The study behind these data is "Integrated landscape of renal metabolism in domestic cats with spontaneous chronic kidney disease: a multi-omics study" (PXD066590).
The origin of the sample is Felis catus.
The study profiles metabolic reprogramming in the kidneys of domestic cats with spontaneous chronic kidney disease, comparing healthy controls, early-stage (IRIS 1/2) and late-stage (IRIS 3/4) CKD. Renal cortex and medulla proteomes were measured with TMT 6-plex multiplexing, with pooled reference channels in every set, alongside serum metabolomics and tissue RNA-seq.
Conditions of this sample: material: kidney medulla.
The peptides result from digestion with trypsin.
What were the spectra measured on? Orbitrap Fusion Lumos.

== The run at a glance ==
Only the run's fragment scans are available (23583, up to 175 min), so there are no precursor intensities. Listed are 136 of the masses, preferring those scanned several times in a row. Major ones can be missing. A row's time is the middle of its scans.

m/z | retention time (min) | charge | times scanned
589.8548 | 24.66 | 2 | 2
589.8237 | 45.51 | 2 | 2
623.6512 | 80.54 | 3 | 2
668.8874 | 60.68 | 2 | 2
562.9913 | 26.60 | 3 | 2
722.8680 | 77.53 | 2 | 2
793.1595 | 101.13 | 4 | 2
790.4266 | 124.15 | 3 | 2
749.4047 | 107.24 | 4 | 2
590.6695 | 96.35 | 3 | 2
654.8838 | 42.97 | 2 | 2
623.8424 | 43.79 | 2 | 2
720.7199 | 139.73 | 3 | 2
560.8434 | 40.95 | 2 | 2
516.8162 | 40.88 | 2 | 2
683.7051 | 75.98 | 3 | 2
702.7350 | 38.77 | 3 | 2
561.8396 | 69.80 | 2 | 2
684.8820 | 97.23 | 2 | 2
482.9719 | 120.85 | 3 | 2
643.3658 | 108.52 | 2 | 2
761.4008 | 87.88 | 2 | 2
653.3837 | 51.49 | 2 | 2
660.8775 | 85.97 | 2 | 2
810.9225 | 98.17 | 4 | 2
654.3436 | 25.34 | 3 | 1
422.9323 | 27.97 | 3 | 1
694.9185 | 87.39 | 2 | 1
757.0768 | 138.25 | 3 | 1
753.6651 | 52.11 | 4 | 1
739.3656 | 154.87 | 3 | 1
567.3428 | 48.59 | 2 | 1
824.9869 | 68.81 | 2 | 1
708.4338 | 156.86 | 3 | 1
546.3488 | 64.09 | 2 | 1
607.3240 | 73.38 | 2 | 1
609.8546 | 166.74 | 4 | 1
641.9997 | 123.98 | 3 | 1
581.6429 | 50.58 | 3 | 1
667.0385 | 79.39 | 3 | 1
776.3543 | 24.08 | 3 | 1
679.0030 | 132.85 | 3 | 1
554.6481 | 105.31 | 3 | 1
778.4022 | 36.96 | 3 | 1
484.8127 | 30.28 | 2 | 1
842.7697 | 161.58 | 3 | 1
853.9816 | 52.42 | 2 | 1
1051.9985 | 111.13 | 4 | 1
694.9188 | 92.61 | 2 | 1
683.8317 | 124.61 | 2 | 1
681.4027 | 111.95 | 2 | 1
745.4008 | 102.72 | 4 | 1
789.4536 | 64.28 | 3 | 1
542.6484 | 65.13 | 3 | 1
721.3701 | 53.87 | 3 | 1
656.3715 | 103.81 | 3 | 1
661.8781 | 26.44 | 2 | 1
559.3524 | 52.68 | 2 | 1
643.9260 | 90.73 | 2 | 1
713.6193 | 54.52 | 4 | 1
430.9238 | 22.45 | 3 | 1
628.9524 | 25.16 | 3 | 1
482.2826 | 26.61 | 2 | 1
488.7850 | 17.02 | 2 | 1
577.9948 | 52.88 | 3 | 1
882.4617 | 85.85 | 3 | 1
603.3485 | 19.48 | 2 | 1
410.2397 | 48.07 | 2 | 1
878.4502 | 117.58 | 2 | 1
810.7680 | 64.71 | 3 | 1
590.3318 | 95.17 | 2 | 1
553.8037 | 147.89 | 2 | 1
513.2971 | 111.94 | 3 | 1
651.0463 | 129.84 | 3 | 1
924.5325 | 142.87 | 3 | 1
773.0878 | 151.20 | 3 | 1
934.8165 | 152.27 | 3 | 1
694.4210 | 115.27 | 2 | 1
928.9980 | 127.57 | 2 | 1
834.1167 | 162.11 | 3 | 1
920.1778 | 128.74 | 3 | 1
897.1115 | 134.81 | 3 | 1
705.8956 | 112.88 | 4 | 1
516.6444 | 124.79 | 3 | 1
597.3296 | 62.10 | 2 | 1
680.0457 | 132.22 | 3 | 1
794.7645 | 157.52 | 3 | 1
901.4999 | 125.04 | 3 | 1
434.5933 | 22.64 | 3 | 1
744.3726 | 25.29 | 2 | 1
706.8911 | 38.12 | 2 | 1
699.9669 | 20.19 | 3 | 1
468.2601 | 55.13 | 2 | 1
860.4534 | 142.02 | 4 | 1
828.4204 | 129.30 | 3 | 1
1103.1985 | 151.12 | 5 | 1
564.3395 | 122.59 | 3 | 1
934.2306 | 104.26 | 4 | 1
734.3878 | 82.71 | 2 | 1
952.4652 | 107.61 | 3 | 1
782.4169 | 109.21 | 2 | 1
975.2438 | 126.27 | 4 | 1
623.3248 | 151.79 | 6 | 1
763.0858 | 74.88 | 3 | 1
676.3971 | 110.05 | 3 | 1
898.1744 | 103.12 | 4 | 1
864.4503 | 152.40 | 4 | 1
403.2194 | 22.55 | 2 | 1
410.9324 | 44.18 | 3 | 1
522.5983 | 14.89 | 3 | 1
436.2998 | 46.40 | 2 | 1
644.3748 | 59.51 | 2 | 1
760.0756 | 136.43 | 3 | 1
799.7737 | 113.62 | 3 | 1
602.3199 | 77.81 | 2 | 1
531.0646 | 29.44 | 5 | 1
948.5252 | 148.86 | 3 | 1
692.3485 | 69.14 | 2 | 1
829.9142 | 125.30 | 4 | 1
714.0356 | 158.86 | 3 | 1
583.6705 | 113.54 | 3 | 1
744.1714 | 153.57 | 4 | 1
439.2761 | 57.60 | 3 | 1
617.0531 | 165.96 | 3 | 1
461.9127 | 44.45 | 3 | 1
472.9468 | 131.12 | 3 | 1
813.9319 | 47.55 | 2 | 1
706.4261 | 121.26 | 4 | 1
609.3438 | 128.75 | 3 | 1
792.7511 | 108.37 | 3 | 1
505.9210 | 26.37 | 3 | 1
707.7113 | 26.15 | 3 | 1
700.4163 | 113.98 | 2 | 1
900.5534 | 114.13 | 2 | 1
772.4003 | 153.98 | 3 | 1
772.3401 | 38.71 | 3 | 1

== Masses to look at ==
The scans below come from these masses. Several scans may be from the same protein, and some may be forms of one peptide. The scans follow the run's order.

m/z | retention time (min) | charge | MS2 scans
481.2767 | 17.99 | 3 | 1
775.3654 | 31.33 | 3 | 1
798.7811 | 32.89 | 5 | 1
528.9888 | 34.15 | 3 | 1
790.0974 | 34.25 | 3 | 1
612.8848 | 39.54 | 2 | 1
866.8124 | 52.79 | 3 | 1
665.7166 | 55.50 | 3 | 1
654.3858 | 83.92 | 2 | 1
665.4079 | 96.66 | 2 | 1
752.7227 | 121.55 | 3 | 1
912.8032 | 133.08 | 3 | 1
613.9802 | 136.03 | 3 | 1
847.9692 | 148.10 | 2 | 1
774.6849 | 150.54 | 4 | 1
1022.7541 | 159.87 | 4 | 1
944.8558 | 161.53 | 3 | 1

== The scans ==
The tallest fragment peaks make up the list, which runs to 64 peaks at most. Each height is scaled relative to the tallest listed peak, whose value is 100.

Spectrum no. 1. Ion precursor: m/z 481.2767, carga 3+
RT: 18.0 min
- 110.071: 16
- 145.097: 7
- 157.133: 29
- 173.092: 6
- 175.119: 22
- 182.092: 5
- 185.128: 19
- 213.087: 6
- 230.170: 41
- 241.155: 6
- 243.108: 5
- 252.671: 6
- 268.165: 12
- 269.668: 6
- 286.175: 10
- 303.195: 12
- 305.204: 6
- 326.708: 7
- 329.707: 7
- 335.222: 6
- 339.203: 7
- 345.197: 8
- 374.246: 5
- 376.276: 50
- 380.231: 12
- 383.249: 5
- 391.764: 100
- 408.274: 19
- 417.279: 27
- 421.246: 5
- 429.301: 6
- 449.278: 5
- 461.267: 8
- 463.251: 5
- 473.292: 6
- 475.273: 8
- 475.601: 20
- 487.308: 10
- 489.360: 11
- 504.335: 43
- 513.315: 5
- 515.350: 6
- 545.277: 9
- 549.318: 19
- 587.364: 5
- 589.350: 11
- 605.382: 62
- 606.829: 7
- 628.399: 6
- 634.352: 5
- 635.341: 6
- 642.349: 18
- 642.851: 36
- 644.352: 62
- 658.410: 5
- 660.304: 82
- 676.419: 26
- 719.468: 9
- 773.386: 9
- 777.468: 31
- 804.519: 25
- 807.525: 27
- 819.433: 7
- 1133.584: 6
Suggested sequence: (+229.16)-DAEDLHK(+229.16)R [0.98]
From: Apolipoprotein E (NOP53, A0ABI7Y791)
Peak labels:
- 110.071: 16 H immonium
- 145.097: 7 unassigned
- 157.133: 29 unassigned
- 173.092: 6 unassigned
- 175.119: 22 y1
- 182.092: 5 unassigned
- 185.128: 19 unassigned
- 213.087: 6 unassigned
- 230.170: 41 cleaved tag
- 241.155: 6 unassigned
- 243.108: 5 unassigned
- 252.671: 6 unassigned
- 268.165: 12 unassigned
- 269.668: 6 unassigned
- 286.175: 10 unassigned
- 303.195: 12 unassigned
- 305.204: 6 unassigned
- 326.708: 7 y3-NH3^2+
- 329.707: 7 unassigned
- 335.222: 6 y3^2+
- 339.203: 7 unassigned
- 345.197: 8 b1
- 374.246: 5 unassigned
- 376.276: 50 unassigned
- 380.231: 12 unassigned
- 383.249: 5 y4-NH3^2+
- 391.764: 100 y4^2+
- 408.274: 19 unassigned
- 417.279: 27 unassigned
- 421.246: 5 unassigned
- 429.301: 6 unassigned
- 449.278: 5 y5^2+
- 461.267: 8 unassigned
- 463.251: 5 unassigned
- 473.292: 6 unassigned
- 475.273: 8 precursor-H2O^3+
- 475.601: 20 precursor-NH3^3+
- 487.308: 10 unassigned
- 489.360: 11 unassigned
- 504.335: 43 unassigned
- 513.315: 5 unassigned
- 515.350: 6 y2-NH3
- 545.277: 9 b3
- 549.318: 19 y7^2+
- 587.364: 5 unassigned
- 589.350: 11 unassigned
- 605.382: 62 unassigned
- 606.829: 7 unassigned
- 628.399: 6 unassigned
- 634.352: 5 b7^2+
- 635.341: 6 unassigned
- 642.349: 18 unassigned
- 642.851: 36 unassigned
- 644.352: 62 unassigned
- 658.410: 5 unassigned
- 660.304: 82 b4
- 676.419: 26 unassigned
- 719.468: 9 unassigned
- 773.386: 9 b5
- 777.468: 31 unassigned
- 804.519: 25 unassigned
- 807.525: 27 unassigned
- 819.433: 7 unassigned
- 1133.584: 6 unassigned

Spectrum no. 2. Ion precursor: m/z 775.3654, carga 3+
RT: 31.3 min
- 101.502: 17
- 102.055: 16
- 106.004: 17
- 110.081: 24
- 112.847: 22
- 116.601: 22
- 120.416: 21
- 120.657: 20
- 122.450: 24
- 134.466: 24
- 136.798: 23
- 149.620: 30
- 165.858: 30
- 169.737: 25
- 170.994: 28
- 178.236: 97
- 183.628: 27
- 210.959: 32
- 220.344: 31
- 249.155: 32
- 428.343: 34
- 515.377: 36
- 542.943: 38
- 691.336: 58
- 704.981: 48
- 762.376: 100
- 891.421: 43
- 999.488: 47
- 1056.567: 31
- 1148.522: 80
Suggested sequence: AYREELEEQLGPM(+15.99)ASETQAR [0.55]
From: Apolipoprotein E (NOP53, A0ABI7Y791), if the peptide is right
Peak labels:
- 101.502: 17 unassigned
- 102.055: 16 E immonium
- 106.004: 17 unassigned
- 110.081: 24 unassigned
- 112.847: 22 unassigned
- 116.601: 22 unassigned
- 120.416: 21 unassigned
- 120.657: 20 unassigned
- 122.450: 24 unassigned
- 134.466: 24 unassigned
- 136.798: 23 unassigned
- 149.620: 30 unassigned
- 165.858: 30 unassigned
- 169.737: 25 unassigned
- 170.994: 28 unassigned
- 178.236: 97 unassigned
- 183.628: 27 unassigned
- 210.959: 32 unassigned
- 220.344: 31 unassigned
- 249.155: 32 unassigned
- 428.343: 34 unassigned
- 515.377: 36 unassigned
- 542.943: 38 unassigned
- 691.336: 58 y6
- 704.981: 48 unassigned
- 762.376: 100 b6
- 891.421: 43 b7
- 999.488: 47 y10-CH4SO
- 1056.567: 31 unassigned
- 1148.522: 80 b9

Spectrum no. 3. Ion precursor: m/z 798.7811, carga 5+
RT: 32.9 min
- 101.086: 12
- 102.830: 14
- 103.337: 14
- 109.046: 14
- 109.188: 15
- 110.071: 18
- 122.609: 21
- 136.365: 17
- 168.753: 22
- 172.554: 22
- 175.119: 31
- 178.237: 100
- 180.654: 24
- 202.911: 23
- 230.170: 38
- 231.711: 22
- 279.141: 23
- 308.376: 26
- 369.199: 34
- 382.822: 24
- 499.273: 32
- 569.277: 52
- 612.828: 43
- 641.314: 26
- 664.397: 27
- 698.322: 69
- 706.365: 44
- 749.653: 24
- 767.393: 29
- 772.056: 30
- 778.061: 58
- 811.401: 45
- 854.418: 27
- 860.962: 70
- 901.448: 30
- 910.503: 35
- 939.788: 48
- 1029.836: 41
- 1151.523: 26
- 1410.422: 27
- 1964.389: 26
Suggested sequence: (+229.16)-GPDAHC(+57.02)K(+229.16)PLASQVC(+57.02)HTNPC(+57.02)LN(+0.98)GGSC(+57.02)LEAEGHR via the M+1 peak [0.60]; else (+229.16)-GPDAHC(+57.02)K(+229.16)PLASQVC(+57.02)HTNPC(+57.02)LNGGSC(+57.02)LEAEGHR via the M+2 peak [0.15]; else (+229.16)-GPDAHC(+57.02)K(+229.16)PLASQVC(+57.02)HTN(+0.98)PC(+57.02)LNGGSC(+57.02)LEAEGHR via the M+1 peak [0.15]
Either deamidation, or the instrument picked a heavier isotope.
From: Coagulation factor XII (F12, A0ABI7YBM7)
Peak labels (best match):
- 101.086: 12 unassigned
- 102.830: 14 unassigned
- 103.337: 14 unassigned
- 109.046: 14 unassigned
- 109.188: 15 unassigned
- 110.071: 18 H immonium
- 122.609: 21 unassigned
- 136.365: 17 unassigned
- 168.753: 22 unassigned
- 172.554: 22 unassigned
- 175.119: 31 y1
- 178.237: 100 unassigned
- 180.654: 24 unassigned
- 202.911: 23 unassigned
- 230.170: 38 cleaved tag
- 231.711: 22 unassigned
- 279.141: 23 unassigned
- 308.376: 26 unassigned
- 369.199: 34 y3
- 382.822: 24 unassigned
- 499.273: 32 b3
- 569.277: 52 y5
- 612.828: 43 b7^2+
- 641.314: 26 unassigned
- 664.397: 27 unassigned
- 698.322: 69 y6
- 706.365: 44 b15^3+
- 749.653: 24 unassigned
- 767.393: 29 unassigned
- 772.056: 30 unassigned
- 778.061: 58 b17^3+
- 811.401: 45 y7
- 854.418: 27 unassigned
- 860.962: 70 b12^2+
- 901.448: 30 b20^3+
- 910.503: 35 b13^2+
- 939.788: 48 b21^3+
- 1029.836: 41 unassigned
- 1151.523: 26 unassigned
- 1410.422: 27 unassigned
- 1964.389: 26 unassigned

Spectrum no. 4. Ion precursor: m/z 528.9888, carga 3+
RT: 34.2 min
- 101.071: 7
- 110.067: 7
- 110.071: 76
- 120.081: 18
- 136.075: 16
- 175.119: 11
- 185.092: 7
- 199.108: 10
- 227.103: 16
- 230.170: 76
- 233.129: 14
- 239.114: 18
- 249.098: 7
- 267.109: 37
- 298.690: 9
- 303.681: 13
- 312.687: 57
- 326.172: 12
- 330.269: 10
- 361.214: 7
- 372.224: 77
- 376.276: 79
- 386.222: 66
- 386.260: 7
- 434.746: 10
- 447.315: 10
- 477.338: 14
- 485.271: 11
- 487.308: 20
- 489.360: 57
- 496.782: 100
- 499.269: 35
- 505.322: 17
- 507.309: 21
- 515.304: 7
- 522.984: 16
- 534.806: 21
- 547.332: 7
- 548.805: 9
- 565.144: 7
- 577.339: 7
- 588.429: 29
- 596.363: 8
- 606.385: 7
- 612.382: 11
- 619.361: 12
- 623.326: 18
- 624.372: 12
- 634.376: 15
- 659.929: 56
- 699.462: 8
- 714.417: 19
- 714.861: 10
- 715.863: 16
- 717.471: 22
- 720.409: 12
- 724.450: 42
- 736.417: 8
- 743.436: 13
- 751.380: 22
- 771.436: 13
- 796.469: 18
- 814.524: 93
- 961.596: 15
Suggested sequence: HEK(+229.16)FPEVLK(+229.16) [0.99]
From: Creatine kinase B-type (CKB, A0ABI7XBY7)
Peak labels:
- 101.071: 7 unassigned
- 110.067: 7 unassigned
- 110.071: 76 H immonium
- 120.081: 18 F immonium
- 136.075: 16 unassigned
- 175.119: 11 unassigned
- 185.092: 7 unassigned
- 199.108: 10 int. PE-CO
- 227.103: 16 int. PE
- 230.170: 76 cleaved tag
- 233.129: 14 unassigned
- 239.114: 18 a2
- 249.098: 7 b2-H2O
- 267.109: 37 b2
- 298.690: 9 unassigned
- 303.681: 13 b3-H2O^2+
- 312.687: 57 b3^2+
- 326.172: 12 int. PEV
- 330.269: 10 unassigned
- 361.214: 7 unassigned
- 372.224: 77 unassigned
- 376.276: 79 y1
- 386.222: 66 b4^2+
- 386.260: 7 unassigned
- 434.746: 10 b5^2+
- 447.315: 10 unassigned
- 477.338: 14 unassigned
- 485.271: 11 unassigned
- 487.308: 20 int. EK(+229.16)
- 489.360: 57 y2
- 496.782: 100 unassigned
- 499.269: 35 b6^2+
- 505.322: 17 unassigned
- 507.309: 21 unassigned
- 515.304: 7 unassigned
- 522.984: 16 precursor-H2O^3+
- 534.806: 21 unassigned
- 547.332: 7 unassigned
- 548.805: 9 b7^2+
- 565.144: 7 unassigned
- 577.339: 7 unassigned
- 588.429: 29 y3
- 596.363: 8 unassigned
- 606.385: 7 unassigned
- 612.382: 11 unassigned
- 619.361: 12 unassigned
- 623.326: 18 unassigned
- 624.372: 12 b3
- 634.376: 15 int. EK(+229.16)F
- 659.929: 56 y7^2+
- 699.462: 8 y4-H2O
- 714.417: 19 unassigned
- 714.861: 10 unassigned
- 715.863: 16 unassigned
- 717.471: 22 y4
- 720.409: 12 unassigned
- 724.450: 42 y8^2+
- 736.417: 8 unassigned
- 743.436: 13 a4
- 751.380: 22 unassigned
- 771.436: 13 b4
- 796.469: 18 unassigned
- 814.524: 93 y5
- 961.596: 15 y6

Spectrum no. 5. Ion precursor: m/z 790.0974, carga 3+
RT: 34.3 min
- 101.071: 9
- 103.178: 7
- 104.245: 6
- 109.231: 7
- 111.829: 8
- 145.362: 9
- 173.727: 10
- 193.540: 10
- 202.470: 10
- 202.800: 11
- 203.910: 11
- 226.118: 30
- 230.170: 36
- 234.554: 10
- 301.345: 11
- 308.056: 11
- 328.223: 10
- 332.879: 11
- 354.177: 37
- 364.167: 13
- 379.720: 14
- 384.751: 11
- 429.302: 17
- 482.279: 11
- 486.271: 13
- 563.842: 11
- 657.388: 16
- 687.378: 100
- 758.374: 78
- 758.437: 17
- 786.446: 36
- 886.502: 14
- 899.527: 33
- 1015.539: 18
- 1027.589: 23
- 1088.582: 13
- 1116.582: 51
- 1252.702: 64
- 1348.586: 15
Suggested sequence: K(+229.16)ANNTQETPQQLVPSVASAR [0.98]
From: PDZ and LIM domain 5 (PDLIM5, A0ABI7XXG6)
Peak labels:
- 101.071: 9 Q immonium
- 103.178: 7 unassigned
- 104.245: 6 unassigned
- 109.231: 7 unassigned
- 111.829: 8 unassigned
- 145.362: 9 unassigned
- 173.727: 10 unassigned
- 193.540: 10 unassigned
- 202.470: 10 unassigned
- 202.800: 11 unassigned
- 203.910: 11 unassigned
- 226.118: 30 int. PQ
- 230.170: 36 cleaved tag
- 234.554: 10 unassigned
- 301.345: 11 unassigned
- 308.056: 11 unassigned
- 328.223: 10 unassigned
- 332.879: 11 unassigned
- 354.177: 37 int. PQQ
- 364.167: 13 unassigned
- 379.720: 14 b5^2+
- 384.751: 11 unassigned
- 429.302: 17 b2
- 482.279: 11 unassigned
- 486.271: 13 y5-NH3
- 563.842: 11 unassigned
- 657.388: 16 b4
- 687.378: 100 y7
- 758.374: 78 unassigned
- 758.437: 17 b5
- 786.446: 36 y8
- 886.502: 14 b6
- 899.527: 33 y9
- 1015.539: 18 b7
- 1027.589: 23 y10
- 1088.582: 13 b19-H2O^2+
- 1116.582: 51 b8
- 1252.702: 64 y12
- 1348.586: 15 unassigned

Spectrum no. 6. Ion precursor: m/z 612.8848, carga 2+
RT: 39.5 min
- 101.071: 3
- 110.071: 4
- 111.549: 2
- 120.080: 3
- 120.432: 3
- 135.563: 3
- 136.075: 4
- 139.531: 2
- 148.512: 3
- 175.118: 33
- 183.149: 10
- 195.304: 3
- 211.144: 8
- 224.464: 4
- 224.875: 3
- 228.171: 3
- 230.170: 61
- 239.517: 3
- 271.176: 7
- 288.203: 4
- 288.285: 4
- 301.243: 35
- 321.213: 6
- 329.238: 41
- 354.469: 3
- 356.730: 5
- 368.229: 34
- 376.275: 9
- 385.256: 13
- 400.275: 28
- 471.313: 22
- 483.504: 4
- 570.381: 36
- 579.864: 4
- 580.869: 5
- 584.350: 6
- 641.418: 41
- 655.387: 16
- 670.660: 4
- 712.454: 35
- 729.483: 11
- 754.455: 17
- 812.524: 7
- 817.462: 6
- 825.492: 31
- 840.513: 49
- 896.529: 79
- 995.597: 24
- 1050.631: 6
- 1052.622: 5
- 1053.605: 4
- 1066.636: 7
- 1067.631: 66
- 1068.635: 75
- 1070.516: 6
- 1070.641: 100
Suggested sequence: (+229.16)-VAAVAAQPLR [0.99]
From: Apolipoprotein E (NOP53, A0ABI7Y791)
Peak labels:
- 101.071: 3 Q immonium
- 110.071: 4 unassigned
- 111.549: 2 unassigned
- 120.080: 3 unassigned
- 120.432: 3 unassigned
- 135.563: 3 unassigned
- 136.075: 4 unassigned
- 139.531: 2 unassigned
- 148.512: 3 unassigned
- 175.118: 33 y1
- 183.149: 10 int. PL-CO
- 195.304: 3 unassigned
- 211.144: 8 int. PL
- 224.464: 4 unassigned
- 224.875: 3 unassigned
- 228.171: 3 unassigned
- 230.170: 61 cleaved tag
- 239.517: 3 unassigned
- 271.176: 7 y2-NH3
- 288.203: 4 y2
- 288.285: 4 unassigned
- 301.243: 35 a1
- 321.213: 6 unassigned
- 329.238: 41 b1
- 354.469: 3 unassigned
- 356.730: 5 unassigned
- 368.229: 34 y3-NH3
- 376.275: 9 unassigned
- 385.256: 13 y3
- 400.275: 28 b2
- 471.313: 22 b3
- 483.504: 4 unassigned
- 570.381: 36 b4
- 579.864: 4 unassigned
- 580.869: 5 unassigned
- 584.350: 6 y5
- 641.418: 41 b5
- 655.387: 16 y6
- 670.660: 4 unassigned
- 712.454: 35 b6
- 729.483: 11 unassigned
- 754.455: 17 y7
- 812.524: 7 unassigned
- 817.462: 6 unassigned
- 825.492: 31 y8
- 840.513: 49 b7
- 896.529: 79 y9
- 995.597: 24 unassigned
- 1050.631: 6 unassigned
- 1052.622: 5 unassigned
- 1053.605: 4 unassigned
- 1066.636: 7 unassigned
- 1067.631: 66 unassigned
- 1068.635: 75 unassigned
- 1070.516: 6 unassigned
- 1070.641: 100 unassigned

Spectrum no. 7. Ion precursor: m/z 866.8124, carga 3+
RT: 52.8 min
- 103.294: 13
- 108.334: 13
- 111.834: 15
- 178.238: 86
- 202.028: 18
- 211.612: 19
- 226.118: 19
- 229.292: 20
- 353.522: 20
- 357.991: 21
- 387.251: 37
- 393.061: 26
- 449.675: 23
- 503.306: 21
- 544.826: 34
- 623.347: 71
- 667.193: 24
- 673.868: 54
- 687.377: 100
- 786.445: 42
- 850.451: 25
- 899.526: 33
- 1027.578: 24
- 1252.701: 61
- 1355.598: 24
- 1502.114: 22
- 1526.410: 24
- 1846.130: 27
Relative to scan 5, the neutral mass is about 230.15 Da heavier. The peaks in common include scan 5's y7, y8, y9, y10 and y12.
Suggested sequence: (+229.16)-K(+229.16)AN(+0.98)NTQETPQQLVPSVASAR [0.85]
From: PDZ and LIM domain 5 (PDLIM5, A0ABI7XXG6)
Peak labels:
- 103.294: 13 unassigned
- 108.334: 13 unassigned
- 111.834: 15 unassigned
- 178.238: 86 unassigned
- 202.028: 18 unassigned
- 211.612: 19 unassigned
- 226.118: 19 int. PQ
- 229.292: 20 unassigned
- 353.522: 20 unassigned
- 357.991: 21 unassigned
- 387.251: 37 b3^2+
- 393.061: 26 unassigned
- 449.675: 23 unassigned
- 503.306: 21 unassigned
- 544.826: 34 unassigned
- 623.347: 71 b7^2+
- 667.193: 24 unassigned
- 673.868: 54 b8^2+
- 687.377: 100 y7
- 786.445: 42 y8
- 850.451: 25 b11^2+
- 899.526: 33 y9
- 1027.578: 24 y10
- 1252.701: 61 y12
- 1355.598: 24 unassigned
- 1502.114: 22 unassigned
- 1526.410: 24 unassigned
- 1846.130: 27 unassigned

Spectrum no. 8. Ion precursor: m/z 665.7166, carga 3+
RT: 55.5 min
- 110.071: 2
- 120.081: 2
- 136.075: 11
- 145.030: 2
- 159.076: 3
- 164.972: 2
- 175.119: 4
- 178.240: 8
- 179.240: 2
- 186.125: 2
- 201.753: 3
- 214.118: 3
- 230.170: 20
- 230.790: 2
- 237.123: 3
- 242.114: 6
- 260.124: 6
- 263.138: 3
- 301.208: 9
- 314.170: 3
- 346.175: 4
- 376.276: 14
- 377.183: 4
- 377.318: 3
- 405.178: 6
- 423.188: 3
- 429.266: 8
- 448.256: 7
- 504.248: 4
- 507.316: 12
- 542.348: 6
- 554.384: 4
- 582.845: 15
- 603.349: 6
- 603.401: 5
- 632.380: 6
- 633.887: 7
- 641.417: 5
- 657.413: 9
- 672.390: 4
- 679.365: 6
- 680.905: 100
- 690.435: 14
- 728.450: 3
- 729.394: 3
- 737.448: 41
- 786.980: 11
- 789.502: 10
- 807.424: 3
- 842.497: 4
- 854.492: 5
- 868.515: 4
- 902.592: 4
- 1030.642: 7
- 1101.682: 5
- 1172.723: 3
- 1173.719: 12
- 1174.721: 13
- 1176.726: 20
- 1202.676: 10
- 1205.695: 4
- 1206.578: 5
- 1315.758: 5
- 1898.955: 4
Suggested sequence: TGTYVLPVK(+229.16)QGDMK(+229.16) [0.99]
From: Alpha-2-macroglobulin (A2M, A0ABI7YCN6)
Peak labels:
- 110.071: 2 unassigned
- 120.081: 2 unassigned
- 136.075: 11 Y immonium
- 145.030: 2 unassigned
- 159.076: 3 b2
- 164.972: 2 unassigned
- 175.119: 4 unassigned
- 178.240: 8 unassigned
- 179.240: 2 unassigned
- 186.125: 2 unassigned
- 201.753: 3 unassigned
- 214.118: 3 unassigned
- 230.170: 20 cleaved tag
- 230.790: 2 unassigned
- 237.123: 3 unassigned
- 242.114: 6 b3-H2O
- 260.124: 6 b3
- 263.138: 3 int. YV
- 301.208: 9 unassigned
- 314.170: 3 unassigned
- 346.175: 4 unassigned
- 376.276: 14 y1
- 377.183: 4 unassigned
- 377.318: 3 unassigned
- 405.178: 6 b4-H2O
- 423.188: 3 b4
- 429.266: 8 unassigned
- 448.256: 7 unassigned
- 504.248: 4 b5-H2O
- 507.316: 12 y2
- 542.348: 6 unassigned
- 554.384: 4 int. PVK(+229.16)
- 582.845: 15 y6^2+
- 603.349: 6 unassigned
- 603.401: 5 unassigned
- 632.380: 6 y7^2+
- 633.887: 7 unassigned
- 641.417: 5 unassigned
- 657.413: 9 unassigned
- 672.390: 4 y8-NH3^2+
- 679.365: 6 y4
- 680.905: 100 y8^2+
- 690.435: 14 unassigned
- 728.450: 3 unassigned
- 729.394: 3 unassigned
- 737.448: 41 y9^2+
- 786.980: 11 y10^2+
- 789.502: 10 unassigned
- 807.424: 3 y5
- 842.497: 4 unassigned
- 854.492: 5 int. PVK(+229.16)QGD
- 868.515: 4 y11^2+
- 902.592: 4 unassigned
- 1030.642: 7 unassigned
- 1101.682: 5 unassigned
- 1172.723: 3 unassigned
- 1173.719: 12 unassigned
- 1174.721: 13 unassigned
- 1176.726: 20 unassigned
- 1202.676: 10 unassigned
- 1205.695: 4 unassigned
- 1206.578: 5 unassigned
- 1315.758: 5 unassigned
- 1898.955: 4 unassigned

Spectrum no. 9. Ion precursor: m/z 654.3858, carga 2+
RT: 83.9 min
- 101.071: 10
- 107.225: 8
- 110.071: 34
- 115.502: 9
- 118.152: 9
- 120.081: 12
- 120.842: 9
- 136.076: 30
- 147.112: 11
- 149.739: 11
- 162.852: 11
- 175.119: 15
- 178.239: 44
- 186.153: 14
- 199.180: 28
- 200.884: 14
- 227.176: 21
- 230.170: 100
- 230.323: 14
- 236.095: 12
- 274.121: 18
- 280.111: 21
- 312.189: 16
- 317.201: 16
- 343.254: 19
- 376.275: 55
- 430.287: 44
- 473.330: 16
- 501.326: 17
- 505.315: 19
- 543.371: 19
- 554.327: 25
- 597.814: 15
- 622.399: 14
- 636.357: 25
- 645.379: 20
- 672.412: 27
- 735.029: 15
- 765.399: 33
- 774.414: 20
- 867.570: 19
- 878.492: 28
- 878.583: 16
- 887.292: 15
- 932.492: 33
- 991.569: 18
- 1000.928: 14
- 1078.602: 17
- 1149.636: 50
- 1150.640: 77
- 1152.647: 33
Suggested sequence: (+229.16)-SLLEMEK(+229.16) [0.99]
From: Protein phosphatase 1 regulatory subunit (PPP1R12A, A0ABI7X3W1)
Peak labels:
- 101.071: 10 unassigned
- 107.225: 8 unassigned
- 110.071: 34 unassigned
- 115.502: 9 unassigned
- 118.152: 9 unassigned
- 120.081: 12 unassigned
- 120.842: 9 unassigned
- 136.076: 30 unassigned
- 147.112: 11 unassigned
- 149.739: 11 unassigned
- 162.852: 11 unassigned
- 175.119: 15 unassigned
- 178.239: 44 unassigned
- 186.153: 14 unassigned
- 199.180: 28 unassigned
- 200.884: 14 unassigned
- 227.176: 21 unassigned
- 230.170: 100 cleaved tag
- 230.323: 14 unassigned
- 236.095: 12 unassigned
- 274.121: 18 unassigned
- 280.111: 21 unassigned
- 312.189: 16 unassigned
- 317.201: 16 b1
- 343.254: 19 unassigned
- 376.275: 55 y1
- 430.287: 44 b2
- 473.330: 16 unassigned
- 501.326: 17 unassigned
- 505.315: 19 y2
- 543.371: 19 b3
- 554.327: 25 unassigned
- 597.814: 15 unassigned
- 622.399: 14 unassigned
- 636.357: 25 y3
- 645.379: 20 precursor-H2O^2+
- 672.412: 27 b4
- 735.029: 15 unassigned
- 765.399: 33 y4
- 774.414: 20 unassigned
- 867.570: 19 unassigned
- 878.492: 28 y5
- 878.583: 16 unassigned
- 887.292: 15 unassigned
- 932.492: 33 b6
- 991.569: 18 y6
- 1000.928: 14 unassigned
- 1078.602: 17 unassigned
- 1149.636: 50 unassigned
- 1150.640: 77 unassigned
- 1152.647: 33 unassigned

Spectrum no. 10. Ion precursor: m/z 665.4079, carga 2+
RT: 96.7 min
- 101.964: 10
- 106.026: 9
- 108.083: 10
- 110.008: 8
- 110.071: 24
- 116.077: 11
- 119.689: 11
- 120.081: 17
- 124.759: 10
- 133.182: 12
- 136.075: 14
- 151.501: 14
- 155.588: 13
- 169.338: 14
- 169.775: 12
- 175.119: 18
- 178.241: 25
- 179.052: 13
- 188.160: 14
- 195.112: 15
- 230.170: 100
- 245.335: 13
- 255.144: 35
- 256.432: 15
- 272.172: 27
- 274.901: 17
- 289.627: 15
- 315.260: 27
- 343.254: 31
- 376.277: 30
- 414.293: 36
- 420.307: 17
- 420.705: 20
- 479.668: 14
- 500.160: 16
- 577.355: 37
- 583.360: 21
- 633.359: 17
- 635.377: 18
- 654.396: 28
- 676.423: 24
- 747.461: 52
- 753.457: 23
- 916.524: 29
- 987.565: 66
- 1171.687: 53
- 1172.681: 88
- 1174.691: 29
Suggested sequence: (+229.16)-LAYVAPTIPR [0.99]
From: Protein phosphatase 1 regulatory subunit (PPP1R12A, A0ABI7X3W1)
Peak labels:
- 101.964: 10 unassigned
- 106.026: 9 unassigned
- 108.083: 10 unassigned
- 110.008: 8 unassigned
- 110.071: 24 unassigned
- 116.077: 11 unassigned
- 119.689: 11 unassigned
- 120.081: 17 unassigned
- 124.759: 10 unassigned
- 133.182: 12 unassigned
- 136.075: 14 Y immonium
- 151.501: 14 unassigned
- 155.588: 13 unassigned
- 169.338: 14 unassigned
- 169.775: 12 unassigned
- 175.119: 18 y1
- 178.241: 25 unassigned
- 179.052: 13 unassigned
- 188.160: 14 unassigned
- 195.112: 15 unassigned
- 230.170: 100 cleaved tag
- 245.335: 13 unassigned
- 255.144: 35 y2-NH3
- 256.432: 15 unassigned
- 272.172: 27 y2
- 274.901: 17 unassigned
- 289.627: 15 unassigned
- 315.260: 27 a1
- 343.254: 31 b1
- 376.277: 30 unassigned
- 414.293: 36 b2
- 420.307: 17 unassigned
- 420.705: 20 unassigned
- 479.668: 14 unassigned
- 500.160: 16 unassigned
- 577.355: 37 b3
- 583.360: 21 y5
- 633.359: 17 unassigned
- 635.377: 18 unassigned
- 654.396: 28 y6
- 676.423: 24 b4
- 747.461: 52 b5
- 753.457: 23 y7
- 916.524: 29 y8
- 987.565: 66 y9
- 1171.687: 53 unassigned
- 1172.681: 88 unassigned
- 1174.691: 29 unassigned

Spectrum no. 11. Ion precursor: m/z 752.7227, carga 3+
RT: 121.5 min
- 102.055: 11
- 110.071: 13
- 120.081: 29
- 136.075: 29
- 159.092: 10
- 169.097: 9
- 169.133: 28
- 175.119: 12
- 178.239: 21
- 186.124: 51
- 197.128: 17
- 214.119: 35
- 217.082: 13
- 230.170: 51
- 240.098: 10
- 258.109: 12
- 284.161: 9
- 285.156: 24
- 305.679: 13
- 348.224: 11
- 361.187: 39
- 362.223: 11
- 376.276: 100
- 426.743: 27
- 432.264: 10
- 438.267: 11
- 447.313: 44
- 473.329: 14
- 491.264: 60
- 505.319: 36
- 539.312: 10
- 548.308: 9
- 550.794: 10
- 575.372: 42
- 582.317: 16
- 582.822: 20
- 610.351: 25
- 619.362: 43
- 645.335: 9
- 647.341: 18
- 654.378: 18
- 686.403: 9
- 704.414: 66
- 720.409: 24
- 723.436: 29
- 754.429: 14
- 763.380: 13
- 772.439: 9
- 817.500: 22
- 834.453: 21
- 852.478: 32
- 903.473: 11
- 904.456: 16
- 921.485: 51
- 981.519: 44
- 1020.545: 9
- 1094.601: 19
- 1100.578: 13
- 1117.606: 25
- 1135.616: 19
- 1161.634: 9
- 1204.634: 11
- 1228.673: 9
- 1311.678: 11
Suggested sequence: NVFINGIMYSPVSNTNEK(+229.16) [0.99]
From: Alpha-2-macroglobulin (A2M, A0ABI7YCN6)
Peak labels:
- 102.055: 11 E immonium
- 110.071: 13 unassigned
- 120.081: 29 F immonium
- 136.075: 29 Y immonium
- 159.092: 10 unassigned
- 169.097: 9 unassigned
- 169.133: 28 unassigned
- 175.119: 12 unassigned
- 178.239: 21 unassigned
- 186.124: 51 a2
- 197.128: 17 unassigned
- 214.119: 35 b2
- 217.082: 13 unassigned
- 230.170: 51 cleaved tag
- 240.098: 10 unassigned
- 258.109: 12 unassigned
- 284.161: 9 int. SPV
- 285.156: 24 int. ING
- 305.679: 13 unassigned
- 348.224: 11 unassigned
- 361.187: 39 b3
- 362.223: 11 unassigned
- 376.276: 100 y1
- 426.743: 27 unassigned
- 432.264: 10 unassigned
- 438.267: 11 unassigned
- 447.313: 44 unassigned
- 473.329: 14 unassigned
- 491.264: 60 unassigned
- 505.319: 36 y2
- 539.312: 10 unassigned
- 548.308: 9 unassigned
- 550.794: 10 y8-NH3^2+
- 575.372: 42 unassigned
- 582.317: 16 unassigned
- 582.822: 20 unassigned
- 610.351: 25 unassigned
- 619.362: 43 y3
- 645.335: 9 b6
- 647.341: 18 unassigned
- 654.378: 18 unassigned
- 686.403: 9 unassigned
- 704.414: 66 unassigned
- 720.409: 24 y4
- 723.436: 29 unassigned
- 754.429: 14 unassigned
- 763.380: 13 unassigned
- 772.439: 9 unassigned
- 817.500: 22 unassigned
- 834.453: 21 y5
- 852.478: 32 unassigned
- 903.473: 11 y6-H2O
- 904.456: 16 y6-NH3
- 921.485: 51 y6
- 981.519: 44 unassigned
- 1020.545: 9 y7
- 1094.601: 19 unassigned
- 1100.578: 13 y8-NH3
- 1117.606: 25 y8
- 1135.616: 19 unassigned
- 1161.634: 9 unassigned
- 1204.634: 11 y9
- 1228.673: 9 unassigned
- 1311.678: 11 unassigned

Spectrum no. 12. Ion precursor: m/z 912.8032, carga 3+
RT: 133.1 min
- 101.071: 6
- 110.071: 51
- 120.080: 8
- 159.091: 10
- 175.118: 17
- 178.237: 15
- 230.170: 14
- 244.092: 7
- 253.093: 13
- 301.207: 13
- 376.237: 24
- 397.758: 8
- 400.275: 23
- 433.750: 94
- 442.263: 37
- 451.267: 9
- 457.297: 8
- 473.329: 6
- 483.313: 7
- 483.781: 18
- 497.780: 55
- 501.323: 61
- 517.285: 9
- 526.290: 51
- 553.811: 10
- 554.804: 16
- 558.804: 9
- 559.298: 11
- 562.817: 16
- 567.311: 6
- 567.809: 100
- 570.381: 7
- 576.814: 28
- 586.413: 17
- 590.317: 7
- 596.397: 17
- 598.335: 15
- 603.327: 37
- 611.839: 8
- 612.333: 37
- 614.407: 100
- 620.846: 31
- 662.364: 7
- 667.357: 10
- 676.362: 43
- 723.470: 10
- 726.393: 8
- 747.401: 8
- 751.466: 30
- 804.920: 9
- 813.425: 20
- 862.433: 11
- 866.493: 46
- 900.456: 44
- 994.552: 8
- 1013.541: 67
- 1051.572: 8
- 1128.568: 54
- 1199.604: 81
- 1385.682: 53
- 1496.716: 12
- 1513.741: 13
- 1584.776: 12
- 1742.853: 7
Suggested sequence: (+229.16)-AVTLHDQGTAQWADLSSQFYLR [0.99]
From: Ubiquitin-like modifier-activating enzyme 1 (UBA1, A0ABI7WAR7)
Peak labels:
- 101.071: 6 Q immonium
- 110.071: 51 H immonium
- 120.080: 8 F immonium
- 159.091: 10 W immonium
- 175.118: 17 y1
- 178.237: 15 unassigned
- 230.170: 14 cleaved tag
- 244.092: 7 int. DQ
- 253.093: 13 int. HD
- 301.207: 13 b1
- 376.237: 24 b5^2+
- 397.758: 8 unassigned
- 400.275: 23 b2
- 433.750: 94 b6^2+
- 442.263: 37 unassigned
- 451.267: 9 y3
- 457.297: 8 unassigned
- 473.329: 6 a3
- 483.313: 7 b3-H2O
- 483.781: 18 unassigned
- 497.780: 55 b7^2+
- 501.323: 61 b3
- 517.285: 9 b8-H2O^2+
- 526.290: 51 b8^2+
- 553.811: 10 unassigned
- 554.804: 16 unassigned
- 558.804: 9 unassigned
- 559.298: 11 unassigned
- 562.817: 16 unassigned
- 567.311: 6 unassigned
- 567.809: 100 b9-H2O^2+
- 570.381: 7 unassigned
- 576.814: 28 b9^2+
- 586.413: 17 a4
- 590.317: 7 unassigned
- 596.397: 17 b4-H2O
- 598.335: 15 y4
- 603.327: 37 b10-H2O^2+
- 611.839: 8 unassigned
- 612.333: 37 b10^2+
- 614.407: 100 b4
- 620.846: 31 unassigned
- 662.364: 7 unassigned
- 667.357: 10 b11-H2O^2+
- 676.362: 43 b11^2+
- 723.470: 10 a5
- 726.393: 8 y5
- 747.401: 8 unassigned
- 751.466: 30 b5
- 804.920: 9 b13^2+
- 813.425: 20 y6
- 862.433: 11 b14^2+
- 866.493: 46 b6
- 900.456: 44 y7
- 994.552: 8 b7
- 1013.541: 67 y8
- 1051.572: 8 b8
- 1128.568: 54 y9
- 1199.604: 81 y10
- 1385.682: 53 y11
- 1496.716: 12 y12-NH3
- 1513.741: 13 y12
- 1584.776: 12 y13
- 1742.853: 7 y15

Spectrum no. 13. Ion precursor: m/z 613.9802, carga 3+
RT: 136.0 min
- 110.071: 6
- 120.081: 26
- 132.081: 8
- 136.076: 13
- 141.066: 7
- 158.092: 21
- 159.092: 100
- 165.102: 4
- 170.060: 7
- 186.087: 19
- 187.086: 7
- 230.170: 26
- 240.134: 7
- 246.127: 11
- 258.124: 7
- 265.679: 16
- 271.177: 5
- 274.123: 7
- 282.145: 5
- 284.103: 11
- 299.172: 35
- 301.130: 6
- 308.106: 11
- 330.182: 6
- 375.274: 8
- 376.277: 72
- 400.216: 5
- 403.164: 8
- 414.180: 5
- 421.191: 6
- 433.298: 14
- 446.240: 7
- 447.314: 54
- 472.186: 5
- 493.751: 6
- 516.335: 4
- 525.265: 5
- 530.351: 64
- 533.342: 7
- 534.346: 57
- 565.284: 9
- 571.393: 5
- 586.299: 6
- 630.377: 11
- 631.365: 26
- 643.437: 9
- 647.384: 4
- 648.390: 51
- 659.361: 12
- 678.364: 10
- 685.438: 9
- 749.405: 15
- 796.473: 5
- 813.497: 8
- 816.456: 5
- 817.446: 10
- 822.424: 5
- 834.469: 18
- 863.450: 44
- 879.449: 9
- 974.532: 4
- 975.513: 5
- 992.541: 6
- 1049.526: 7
Suggested sequence: NALFC(+57.02)LESAWNSAK(+229.16) [0.99]
From: Alpha-2-macroglobulin (A2M, A0ABI7YCN6)
Peak labels:
- 110.071: 6 unassigned
- 120.081: 26 F immonium
- 132.081: 8 unassigned
- 136.076: 13 unassigned
- 141.066: 7 unassigned
- 158.092: 21 a2
- 159.092: 100 W immonium
- 165.102: 4 unassigned
- 170.060: 7 unassigned
- 186.087: 19 b2
- 187.086: 7 unassigned
- 230.170: 26 cleaved tag
- 240.134: 7 unassigned
- 246.127: 11 int. C(+57.02)L-CO
- 258.124: 7 int. AW
- 265.679: 16 unassigned
- 271.177: 5 a3
- 274.123: 7 int. C(+57.02)L
- 282.145: 5 b3-NH3
- 284.103: 11 unassigned
- 299.172: 35 b3
- 301.130: 6 int. WN
- 308.106: 11 int. FC(+57.02)
- 330.182: 6 unassigned
- 375.274: 8 unassigned
- 376.277: 72 y1
- 400.216: 5 unassigned
- 403.164: 8 int. C(+57.02)LE
- 414.180: 5 unassigned
- 421.191: 6 int. LFC(+57.02)
- 433.298: 14 unassigned
- 446.240: 7 b4
- 447.314: 54 y2
- 472.186: 5 unassigned
- 493.751: 6 unassigned
- 516.335: 4 y3-H2O
- 525.265: 5 unassigned
- 530.351: 64 unassigned
- 533.342: 7 unassigned
- 534.346: 57 y3
- 565.284: 9 unassigned
- 571.393: 5 unassigned
- 586.299: 6 unassigned
- 630.377: 11 y4-H2O
- 631.365: 26 y4-NH3
- 643.437: 9 unassigned
- 647.384: 4 unassigned
- 648.390: 51 y4
- 659.361: 12 unassigned
- 678.364: 10 unassigned
- 685.438: 9 unassigned
- 749.405: 15 unassigned
- 796.473: 5 unassigned
- 813.497: 8 unassigned
- 816.456: 5 y5-H2O
- 817.446: 10 y5-NH3
- 822.424: 5 unassigned
- 834.469: 18 y5
- 863.450: 44 y13^2+
- 879.449: 9 unassigned
- 974.532: 4 y7-H2O
- 975.513: 5 y7-NH3
- 992.541: 6 y7
- 1049.526: 7 unassigned

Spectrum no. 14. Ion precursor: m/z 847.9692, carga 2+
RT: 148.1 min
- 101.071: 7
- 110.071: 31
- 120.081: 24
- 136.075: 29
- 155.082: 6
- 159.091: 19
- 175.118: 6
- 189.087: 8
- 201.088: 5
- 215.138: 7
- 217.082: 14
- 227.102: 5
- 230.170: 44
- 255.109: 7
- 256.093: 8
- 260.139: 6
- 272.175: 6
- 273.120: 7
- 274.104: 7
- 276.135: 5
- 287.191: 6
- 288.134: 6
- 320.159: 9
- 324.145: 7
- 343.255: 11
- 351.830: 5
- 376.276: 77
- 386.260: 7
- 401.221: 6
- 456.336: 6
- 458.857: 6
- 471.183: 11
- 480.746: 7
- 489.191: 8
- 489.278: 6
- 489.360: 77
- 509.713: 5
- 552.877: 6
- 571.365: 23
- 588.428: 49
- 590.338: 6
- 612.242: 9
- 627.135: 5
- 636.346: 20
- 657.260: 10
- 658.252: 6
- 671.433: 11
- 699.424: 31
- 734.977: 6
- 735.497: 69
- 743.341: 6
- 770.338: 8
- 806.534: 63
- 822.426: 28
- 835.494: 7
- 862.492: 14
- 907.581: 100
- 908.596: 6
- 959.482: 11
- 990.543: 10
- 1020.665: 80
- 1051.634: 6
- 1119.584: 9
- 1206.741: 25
Suggested sequence: SEGNTWLTAFVLK(+229.16) [0.99]
From: Alpha-2-macroglobulin (A2M, A0ABI7YCN6)
Peak labels:
- 101.071: 7 unassigned
- 110.071: 31 unassigned
- 120.081: 24 F immonium
- 136.075: 29 unassigned
- 155.082: 6 unassigned
- 159.091: 19 W immonium
- 175.118: 6 unassigned
- 189.087: 8 a2
- 201.088: 5 unassigned
- 215.138: 7 int. LT
- 217.082: 14 b2
- 227.102: 5 unassigned
- 230.170: 44 cleaved tag
- 255.109: 7 int. GNT-H2O
- 256.093: 8 b3-H2O
- 260.139: 6 int. TW-CO
- 272.175: 6 unassigned
- 273.120: 7 int. GNT
- 274.104: 7 b3
- 276.135: 5 unassigned
- 287.191: 6 unassigned
- 288.134: 6 int. TW
- 320.159: 9 int. TAF
- 324.145: 7 unassigned
- 343.255: 11 unassigned
- 351.830: 5 unassigned
- 376.276: 77 y1
- 386.260: 7 unassigned
- 401.221: 6 int. TWL
- 456.336: 6 unassigned
- 458.857: 6 unassigned
- 471.183: 11 b5-H2O
- 480.746: 7 unassigned
- 489.191: 8 b5
- 489.278: 6 unassigned
- 489.360: 77 y2
- 509.713: 5 unassigned
- 552.877: 6 unassigned
- 571.365: 23 unassigned
- 588.428: 49 y3
- 590.338: 6 unassigned
- 612.242: 9 unassigned
- 627.135: 5 unassigned
- 636.346: 20 unassigned
- 657.260: 10 b6-H2O
- 658.252: 6 b6-NH3
- 671.433: 11 unassigned
- 699.424: 31 unassigned
- 734.977: 6 unassigned
- 735.497: 69 y4
- 743.341: 6 unassigned
- 770.338: 8 unassigned
- 806.534: 63 y5
- 822.426: 28 unassigned
- 835.494: 7 unassigned
- 862.492: 14 unassigned
- 907.581: 100 y6
- 908.596: 6 unassigned
- 959.482: 11 unassigned
- 990.543: 10 unassigned
- 1020.665: 80 y7
- 1051.634: 6 unassigned
- 1119.584: 9 unassigned
- 1206.741: 25 y8

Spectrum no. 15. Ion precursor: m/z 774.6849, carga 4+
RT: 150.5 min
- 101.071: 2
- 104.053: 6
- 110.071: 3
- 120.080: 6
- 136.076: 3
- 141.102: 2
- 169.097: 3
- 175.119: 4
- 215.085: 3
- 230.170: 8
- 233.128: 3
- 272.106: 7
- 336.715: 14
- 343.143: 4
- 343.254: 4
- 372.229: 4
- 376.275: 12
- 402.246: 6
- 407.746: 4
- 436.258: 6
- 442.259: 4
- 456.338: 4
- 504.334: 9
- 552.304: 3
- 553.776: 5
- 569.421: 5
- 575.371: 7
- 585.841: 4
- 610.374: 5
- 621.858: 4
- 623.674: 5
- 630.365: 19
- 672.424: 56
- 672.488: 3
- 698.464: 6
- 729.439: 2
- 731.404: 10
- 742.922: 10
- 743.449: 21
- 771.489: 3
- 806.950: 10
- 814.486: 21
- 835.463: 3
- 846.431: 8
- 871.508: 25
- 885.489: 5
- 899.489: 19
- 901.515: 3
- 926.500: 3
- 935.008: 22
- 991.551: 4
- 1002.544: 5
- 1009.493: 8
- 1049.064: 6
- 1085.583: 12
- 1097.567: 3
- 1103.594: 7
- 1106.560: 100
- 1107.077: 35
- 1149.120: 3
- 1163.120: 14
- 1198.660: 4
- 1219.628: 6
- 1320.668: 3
Suggested sequence: (+229.16)-LLIEMEQRLEQGQAIDDLVPAQK(+229.16) [0.99]
From: Creatine kinase B-type (CKB, A0ABI7XBY7)
Peak labels:
- 101.071: 2 Q immonium
- 104.053: 6 M immonium
- 110.071: 3 unassigned
- 120.080: 6 unassigned
- 136.076: 3 unassigned
- 141.102: 2 int. PA-CO
- 169.097: 3 int. PA
- 175.119: 4 unassigned
- 215.085: 3 unassigned
- 230.170: 8 cleaved tag
- 233.128: 3 unassigned
- 272.106: 7 unassigned
- 336.715: 14 y4^2+
- 343.143: 4 unassigned
- 343.254: 4 b1
- 372.229: 4 unassigned
- 376.275: 12 y1
- 402.246: 6 unassigned
- 407.746: 4 unassigned
- 436.258: 6 unassigned
- 442.259: 4 unassigned
- 456.338: 4 b2
- 504.334: 9 y2
- 552.304: 3 unassigned
- 553.776: 5 unassigned
- 569.421: 5 b3
- 575.371: 7 y3
- 585.841: 4 unassigned
- 610.374: 5 unassigned
- 621.858: 4 b8^2+
- 623.674: 5 unassigned
- 630.365: 19 unassigned
- 672.424: 56 y4
- 672.488: 3 unassigned
- 698.464: 6 b4
- 729.439: 2 unassigned
- 731.404: 10 unassigned
- 742.922: 10 b10^2+
- 743.449: 21 unassigned
- 771.489: 3 y5
- 806.950: 10 b11^2+
- 814.486: 21 unassigned
- 835.463: 3 b12^2+
- 846.431: 8 unassigned
- 871.508: 25 unassigned
- 885.489: 5 unassigned
- 899.489: 19 b13^2+
- 901.515: 3 unassigned
- 926.500: 3 b14-NH3^2+
- 935.008: 22 b14^2+
- 991.551: 4 b15^2+
- 1002.544: 5 unassigned
- 1009.493: 8 unassigned
- 1049.064: 6 b16^2+
- 1085.583: 12 unassigned
- 1097.567: 3 b17-H2O^2+
- 1103.594: 7 unassigned
- 1106.560: 100 unassigned
- 1107.077: 35 unassigned
- 1149.120: 3 unassigned
- 1163.120: 14 b18^2+
- 1198.660: 4 unassigned
- 1219.628: 6 unassigned
- 1320.668: 3 unassigned
Probable second peptide in the scan: (+229.16)-ALSEIAGMTLPYDTLDQVR (3+), giving y1 at 175.119; y3 at 402.246; b4 at 630.365; y6 at 731.404; b5 at 743.449; b6 at 814.486; y7 at 846.431; b7 at 871.508; b8 at 1002.544; y8 at 1009.493; b9 at 1103.594; y10 at 1219.628

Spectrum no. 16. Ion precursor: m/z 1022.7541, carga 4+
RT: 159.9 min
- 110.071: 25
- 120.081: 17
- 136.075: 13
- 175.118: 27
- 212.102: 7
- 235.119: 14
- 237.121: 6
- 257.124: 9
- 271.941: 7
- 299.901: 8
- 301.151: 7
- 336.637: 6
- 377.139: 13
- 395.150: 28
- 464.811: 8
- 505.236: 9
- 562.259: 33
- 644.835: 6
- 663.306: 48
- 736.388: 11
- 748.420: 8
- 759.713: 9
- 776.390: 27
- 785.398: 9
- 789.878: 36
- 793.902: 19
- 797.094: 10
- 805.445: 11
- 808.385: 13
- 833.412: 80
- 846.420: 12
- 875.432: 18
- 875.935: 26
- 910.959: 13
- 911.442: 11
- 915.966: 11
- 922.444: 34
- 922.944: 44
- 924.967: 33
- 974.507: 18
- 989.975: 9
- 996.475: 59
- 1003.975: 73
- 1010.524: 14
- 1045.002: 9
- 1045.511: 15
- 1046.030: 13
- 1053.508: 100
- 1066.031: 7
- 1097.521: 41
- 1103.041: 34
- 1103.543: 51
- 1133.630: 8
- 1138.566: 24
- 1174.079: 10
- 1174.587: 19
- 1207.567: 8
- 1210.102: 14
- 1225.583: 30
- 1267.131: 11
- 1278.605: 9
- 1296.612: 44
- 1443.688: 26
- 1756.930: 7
Suggested sequence: C(+57.02)PHPLTFDVSNPLHLDYVVAAANLFAQTYGLTGSQDR [0.99]
From: Ubiquitin-like modifier-activating enzyme 1 (UBA1, A0ABI7WAR7)
Peak labels:
- 110.071: 25 H immonium
- 120.081: 17 F immonium
- 136.075: 13 Y immonium
- 175.118: 27 y1
- 212.102: 7 int. NP
- 235.119: 14 int. PH
- 237.121: 6 unassigned
- 257.124: 9 int. AAN
- 271.941: 7 unassigned
- 299.901: 8 unassigned
- 301.151: 7 int. VSN
- 336.637: 6 unassigned
- 377.139: 13 b3-H2O
- 395.150: 28 b3
- 464.811: 8 unassigned
- 505.236: 9 y4
- 562.259: 33 y5
- 644.835: 6 unassigned
- 663.306: 48 y6
- 736.388: 11 unassigned
- 748.420: 8 unassigned
- 759.713: 9 unassigned
- 776.390: 27 y7
- 785.398: 9 unassigned
- 789.878: 36 unassigned
- 793.902: 19 unassigned
- 797.094: 10 unassigned
- 805.445: 11 unassigned
- 808.385: 13 b14^2+
- 833.412: 80 y8
- 846.420: 12 unassigned
- 875.432: 18 unassigned
- 875.935: 26 unassigned
- 910.959: 13 unassigned
- 911.442: 11 unassigned
- 915.966: 11 unassigned
- 922.444: 34 b16^2+
- 922.944: 44 b16^2+ iso1
- 924.967: 33 unassigned
- 974.507: 18 unassigned
- 989.975: 9 unassigned
- 996.475: 59 y9
- 1003.975: 73 b17^2+
- 1010.524: 14 unassigned
- 1045.002: 9 b18-NH3^2+
- 1045.511: 15 b18-NH3^2+ iso1
- 1046.030: 13 unassigned
- 1053.508: 100 b18^2+
- 1066.031: 7 unassigned
- 1097.521: 41 y10
- 1103.041: 34 b19^2+
- 1103.543: 51 b19^2+ iso1
- 1133.630: 8 unassigned
- 1138.566: 24 b20^2+
- 1174.079: 10 b21^2+
- 1174.587: 19 b21^2+ iso1
- 1207.567: 8 y11-H2O
- 1210.102: 14 unassigned
- 1225.583: 30 y11
- 1267.131: 11 unassigned
- 1278.605: 9 y12-H2O
- 1296.612: 44 y12
- 1443.688: 26 y13
- 1756.930: 7 unassigned

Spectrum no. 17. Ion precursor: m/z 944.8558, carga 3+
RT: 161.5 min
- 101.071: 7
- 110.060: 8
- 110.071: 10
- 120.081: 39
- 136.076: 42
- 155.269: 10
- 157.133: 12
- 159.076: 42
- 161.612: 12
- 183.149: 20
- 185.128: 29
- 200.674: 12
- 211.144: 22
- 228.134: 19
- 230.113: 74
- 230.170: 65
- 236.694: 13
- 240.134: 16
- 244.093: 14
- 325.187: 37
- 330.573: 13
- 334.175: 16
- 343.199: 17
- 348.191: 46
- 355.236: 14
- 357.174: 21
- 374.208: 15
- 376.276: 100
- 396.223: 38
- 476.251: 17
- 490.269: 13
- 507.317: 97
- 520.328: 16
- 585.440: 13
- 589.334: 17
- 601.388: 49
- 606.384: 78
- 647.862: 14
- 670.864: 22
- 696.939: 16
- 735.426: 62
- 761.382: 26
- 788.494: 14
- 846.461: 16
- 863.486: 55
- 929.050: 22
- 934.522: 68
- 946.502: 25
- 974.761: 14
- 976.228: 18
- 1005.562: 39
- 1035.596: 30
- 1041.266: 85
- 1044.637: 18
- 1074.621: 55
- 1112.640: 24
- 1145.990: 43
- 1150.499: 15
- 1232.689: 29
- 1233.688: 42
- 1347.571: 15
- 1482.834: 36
Suggested sequence: LAYVAAGDLAPINAFIGGLAAQEVMK(+229.16) [0.90]
From: Ubiquitin-like modifier-activating enzyme 1 (UBA1, A0ABI7WAR7)
Peak labels:
- 101.071: 7 Q immonium
- 110.060: 8 unassigned
- 110.071: 10 unassigned
- 120.081: 39 F immonium
- 136.076: 42 Y immonium
- 155.269: 10 unassigned
- 157.133: 12 a2
- 159.076: 42 unassigned
- 161.612: 12 unassigned
- 183.149: 20 unassigned
- 185.128: 29 b2
- 200.674: 12 unassigned
- 211.144: 22 unassigned
- 228.134: 19 int. IGG
- 230.113: 74 unassigned
- 230.170: 65 cleaved tag
- 236.694: 13 unassigned
- 240.134: 16 unassigned
- 244.093: 14 int. AGD
- 325.187: 37 int. PIN
- 330.573: 13 unassigned
- 334.175: 16 int. AYV
- 343.199: 17 unassigned
- 348.191: 46 b3
- 355.236: 14 unassigned
- 357.174: 21 int. QEV
- 374.208: 15 unassigned
- 376.276: 100 y1
- 396.223: 38 int. APIN
- 476.251: 17 unassigned
- 490.269: 13 unassigned
- 507.317: 97 y2
- 520.328: 16 unassigned
- 585.440: 13 unassigned
- 589.334: 17 b6
- 601.388: 49 unassigned
- 606.384: 78 y3
- 647.862: 14 unassigned
- 670.864: 22 unassigned
- 696.939: 16 unassigned
- 735.426: 62 y4
- 761.382: 26 b8
- 788.494: 14 unassigned
- 846.461: 16 y5-NH3
- 863.486: 55 y5
- 929.050: 22 unassigned
- 934.522: 68 y6
- 946.502: 25 unassigned
- 974.761: 14 unassigned
- 976.228: 18 unassigned
- 1005.562: 39 y7
- 1035.596: 30 unassigned
- 1041.266: 85 unassigned
- 1044.637: 18 unassigned
- 1074.621: 55 unassigned
- 1112.640: 24 unassigned
- 1145.990: 43 unassigned
- 1150.499: 15 unassigned
- 1232.689: 29 y10
- 1233.688: 42 y10 iso1
- 1347.571: 15 unassigned
- 1482.834: 36 unassigned

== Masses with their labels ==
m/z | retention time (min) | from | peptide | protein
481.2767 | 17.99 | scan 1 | (+229.16)-DAEDLHK(+229.16)R | NOP53
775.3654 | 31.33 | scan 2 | AYREELEEQLGPM(+15.99)ASETQAR (uncertain) | NOP53, if the peptide is right
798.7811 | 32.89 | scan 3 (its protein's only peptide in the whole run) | (+229.16)-GPDAHC(+57.02)K(+229.16)PLASQVC(+57.02)HTNPC(+57.02)LN(+0.98)GGSC(+57.02)LEAEGHR via the M+1 peak (uncertain) | F12 (rests on one peptide)
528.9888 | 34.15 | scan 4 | HEK(+229.16)FPEVLK(+229.16) | CKB
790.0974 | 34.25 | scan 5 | K(+229.16)ANNTQETPQQLVPSVASAR | PDLIM5
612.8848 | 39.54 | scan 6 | (+229.16)-VAAVAAQPLR | NOP53
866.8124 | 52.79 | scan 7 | (+229.16)-K(+229.16)AN(+0.98)NTQETPQQLVPSVASAR | PDLIM5
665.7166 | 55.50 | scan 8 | TGTYVLPVK(+229.16)QGDMK(+229.16) | A2M
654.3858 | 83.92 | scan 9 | (+229.16)-SLLEMEK(+229.16) | PPP1R12A
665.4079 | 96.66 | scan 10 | (+229.16)-LAYVAPTIPR | PPP1R12A
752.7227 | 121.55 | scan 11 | NVFINGIMYSPVSNTNEK(+229.16) | A2M
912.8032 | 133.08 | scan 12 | (+229.16)-AVTLHDQGTAQWADLSSQFYLR | UBA1
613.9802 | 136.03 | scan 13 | NALFC(+57.02)LESAWNSAK(+229.16) | A2M
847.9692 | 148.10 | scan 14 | SEGNTWLTAFVLK(+229.16) | A2M
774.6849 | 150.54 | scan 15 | (+229.16)-LLIEMEQRLEQGQAIDDLVPAQK(+229.16) | CKB
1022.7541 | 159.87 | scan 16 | C(+57.02)PHPLTFDVSNPLHLDYVVAAANLFAQTYGLTGSQDR | UBA1
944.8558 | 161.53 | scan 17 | LAYVAAGDLAPINAFIGGLAAQEVMK(+229.16) | UBA1

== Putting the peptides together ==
- Scans 1 and 6: 2 peptides of Apolipoprotein E (NOP53, A0ABI7Y791). These scans cover residues 156-163 and 200-209 of its 293 residues. Scan 2 may belong here too.
- Scans 4 and 15: 2 peptides of Creatine kinase B-type (CKB, A0ABI7XBY7). These scans cover residues 388-396 and 442-464 of its 464 residues.
- Scans 8, 11, 13 and 14: 4 peptides of Alpha-2-macroglobulin (A2M, A0ABI7YCN6). These scans cover residues 497-510, 638-655, 1025-1037 and 1113-1126 of its 1464 residues.
- Scans 9 and 10: 2 peptides of Protein phosphatase 1 regulatory subunit (PPP1R12A, A0ABI7X3W1). These scans cover residues 493-502 and 977-983 of its 1045 residues.
- Scans 12, 16 and 17: 3 peptides of Ubiquitin-like modifier-activating enzyme 1 (UBA1, A0ABI7WAR7). These scans cover residues 112-133, 400-425 and 762-798 of its 1072 residues.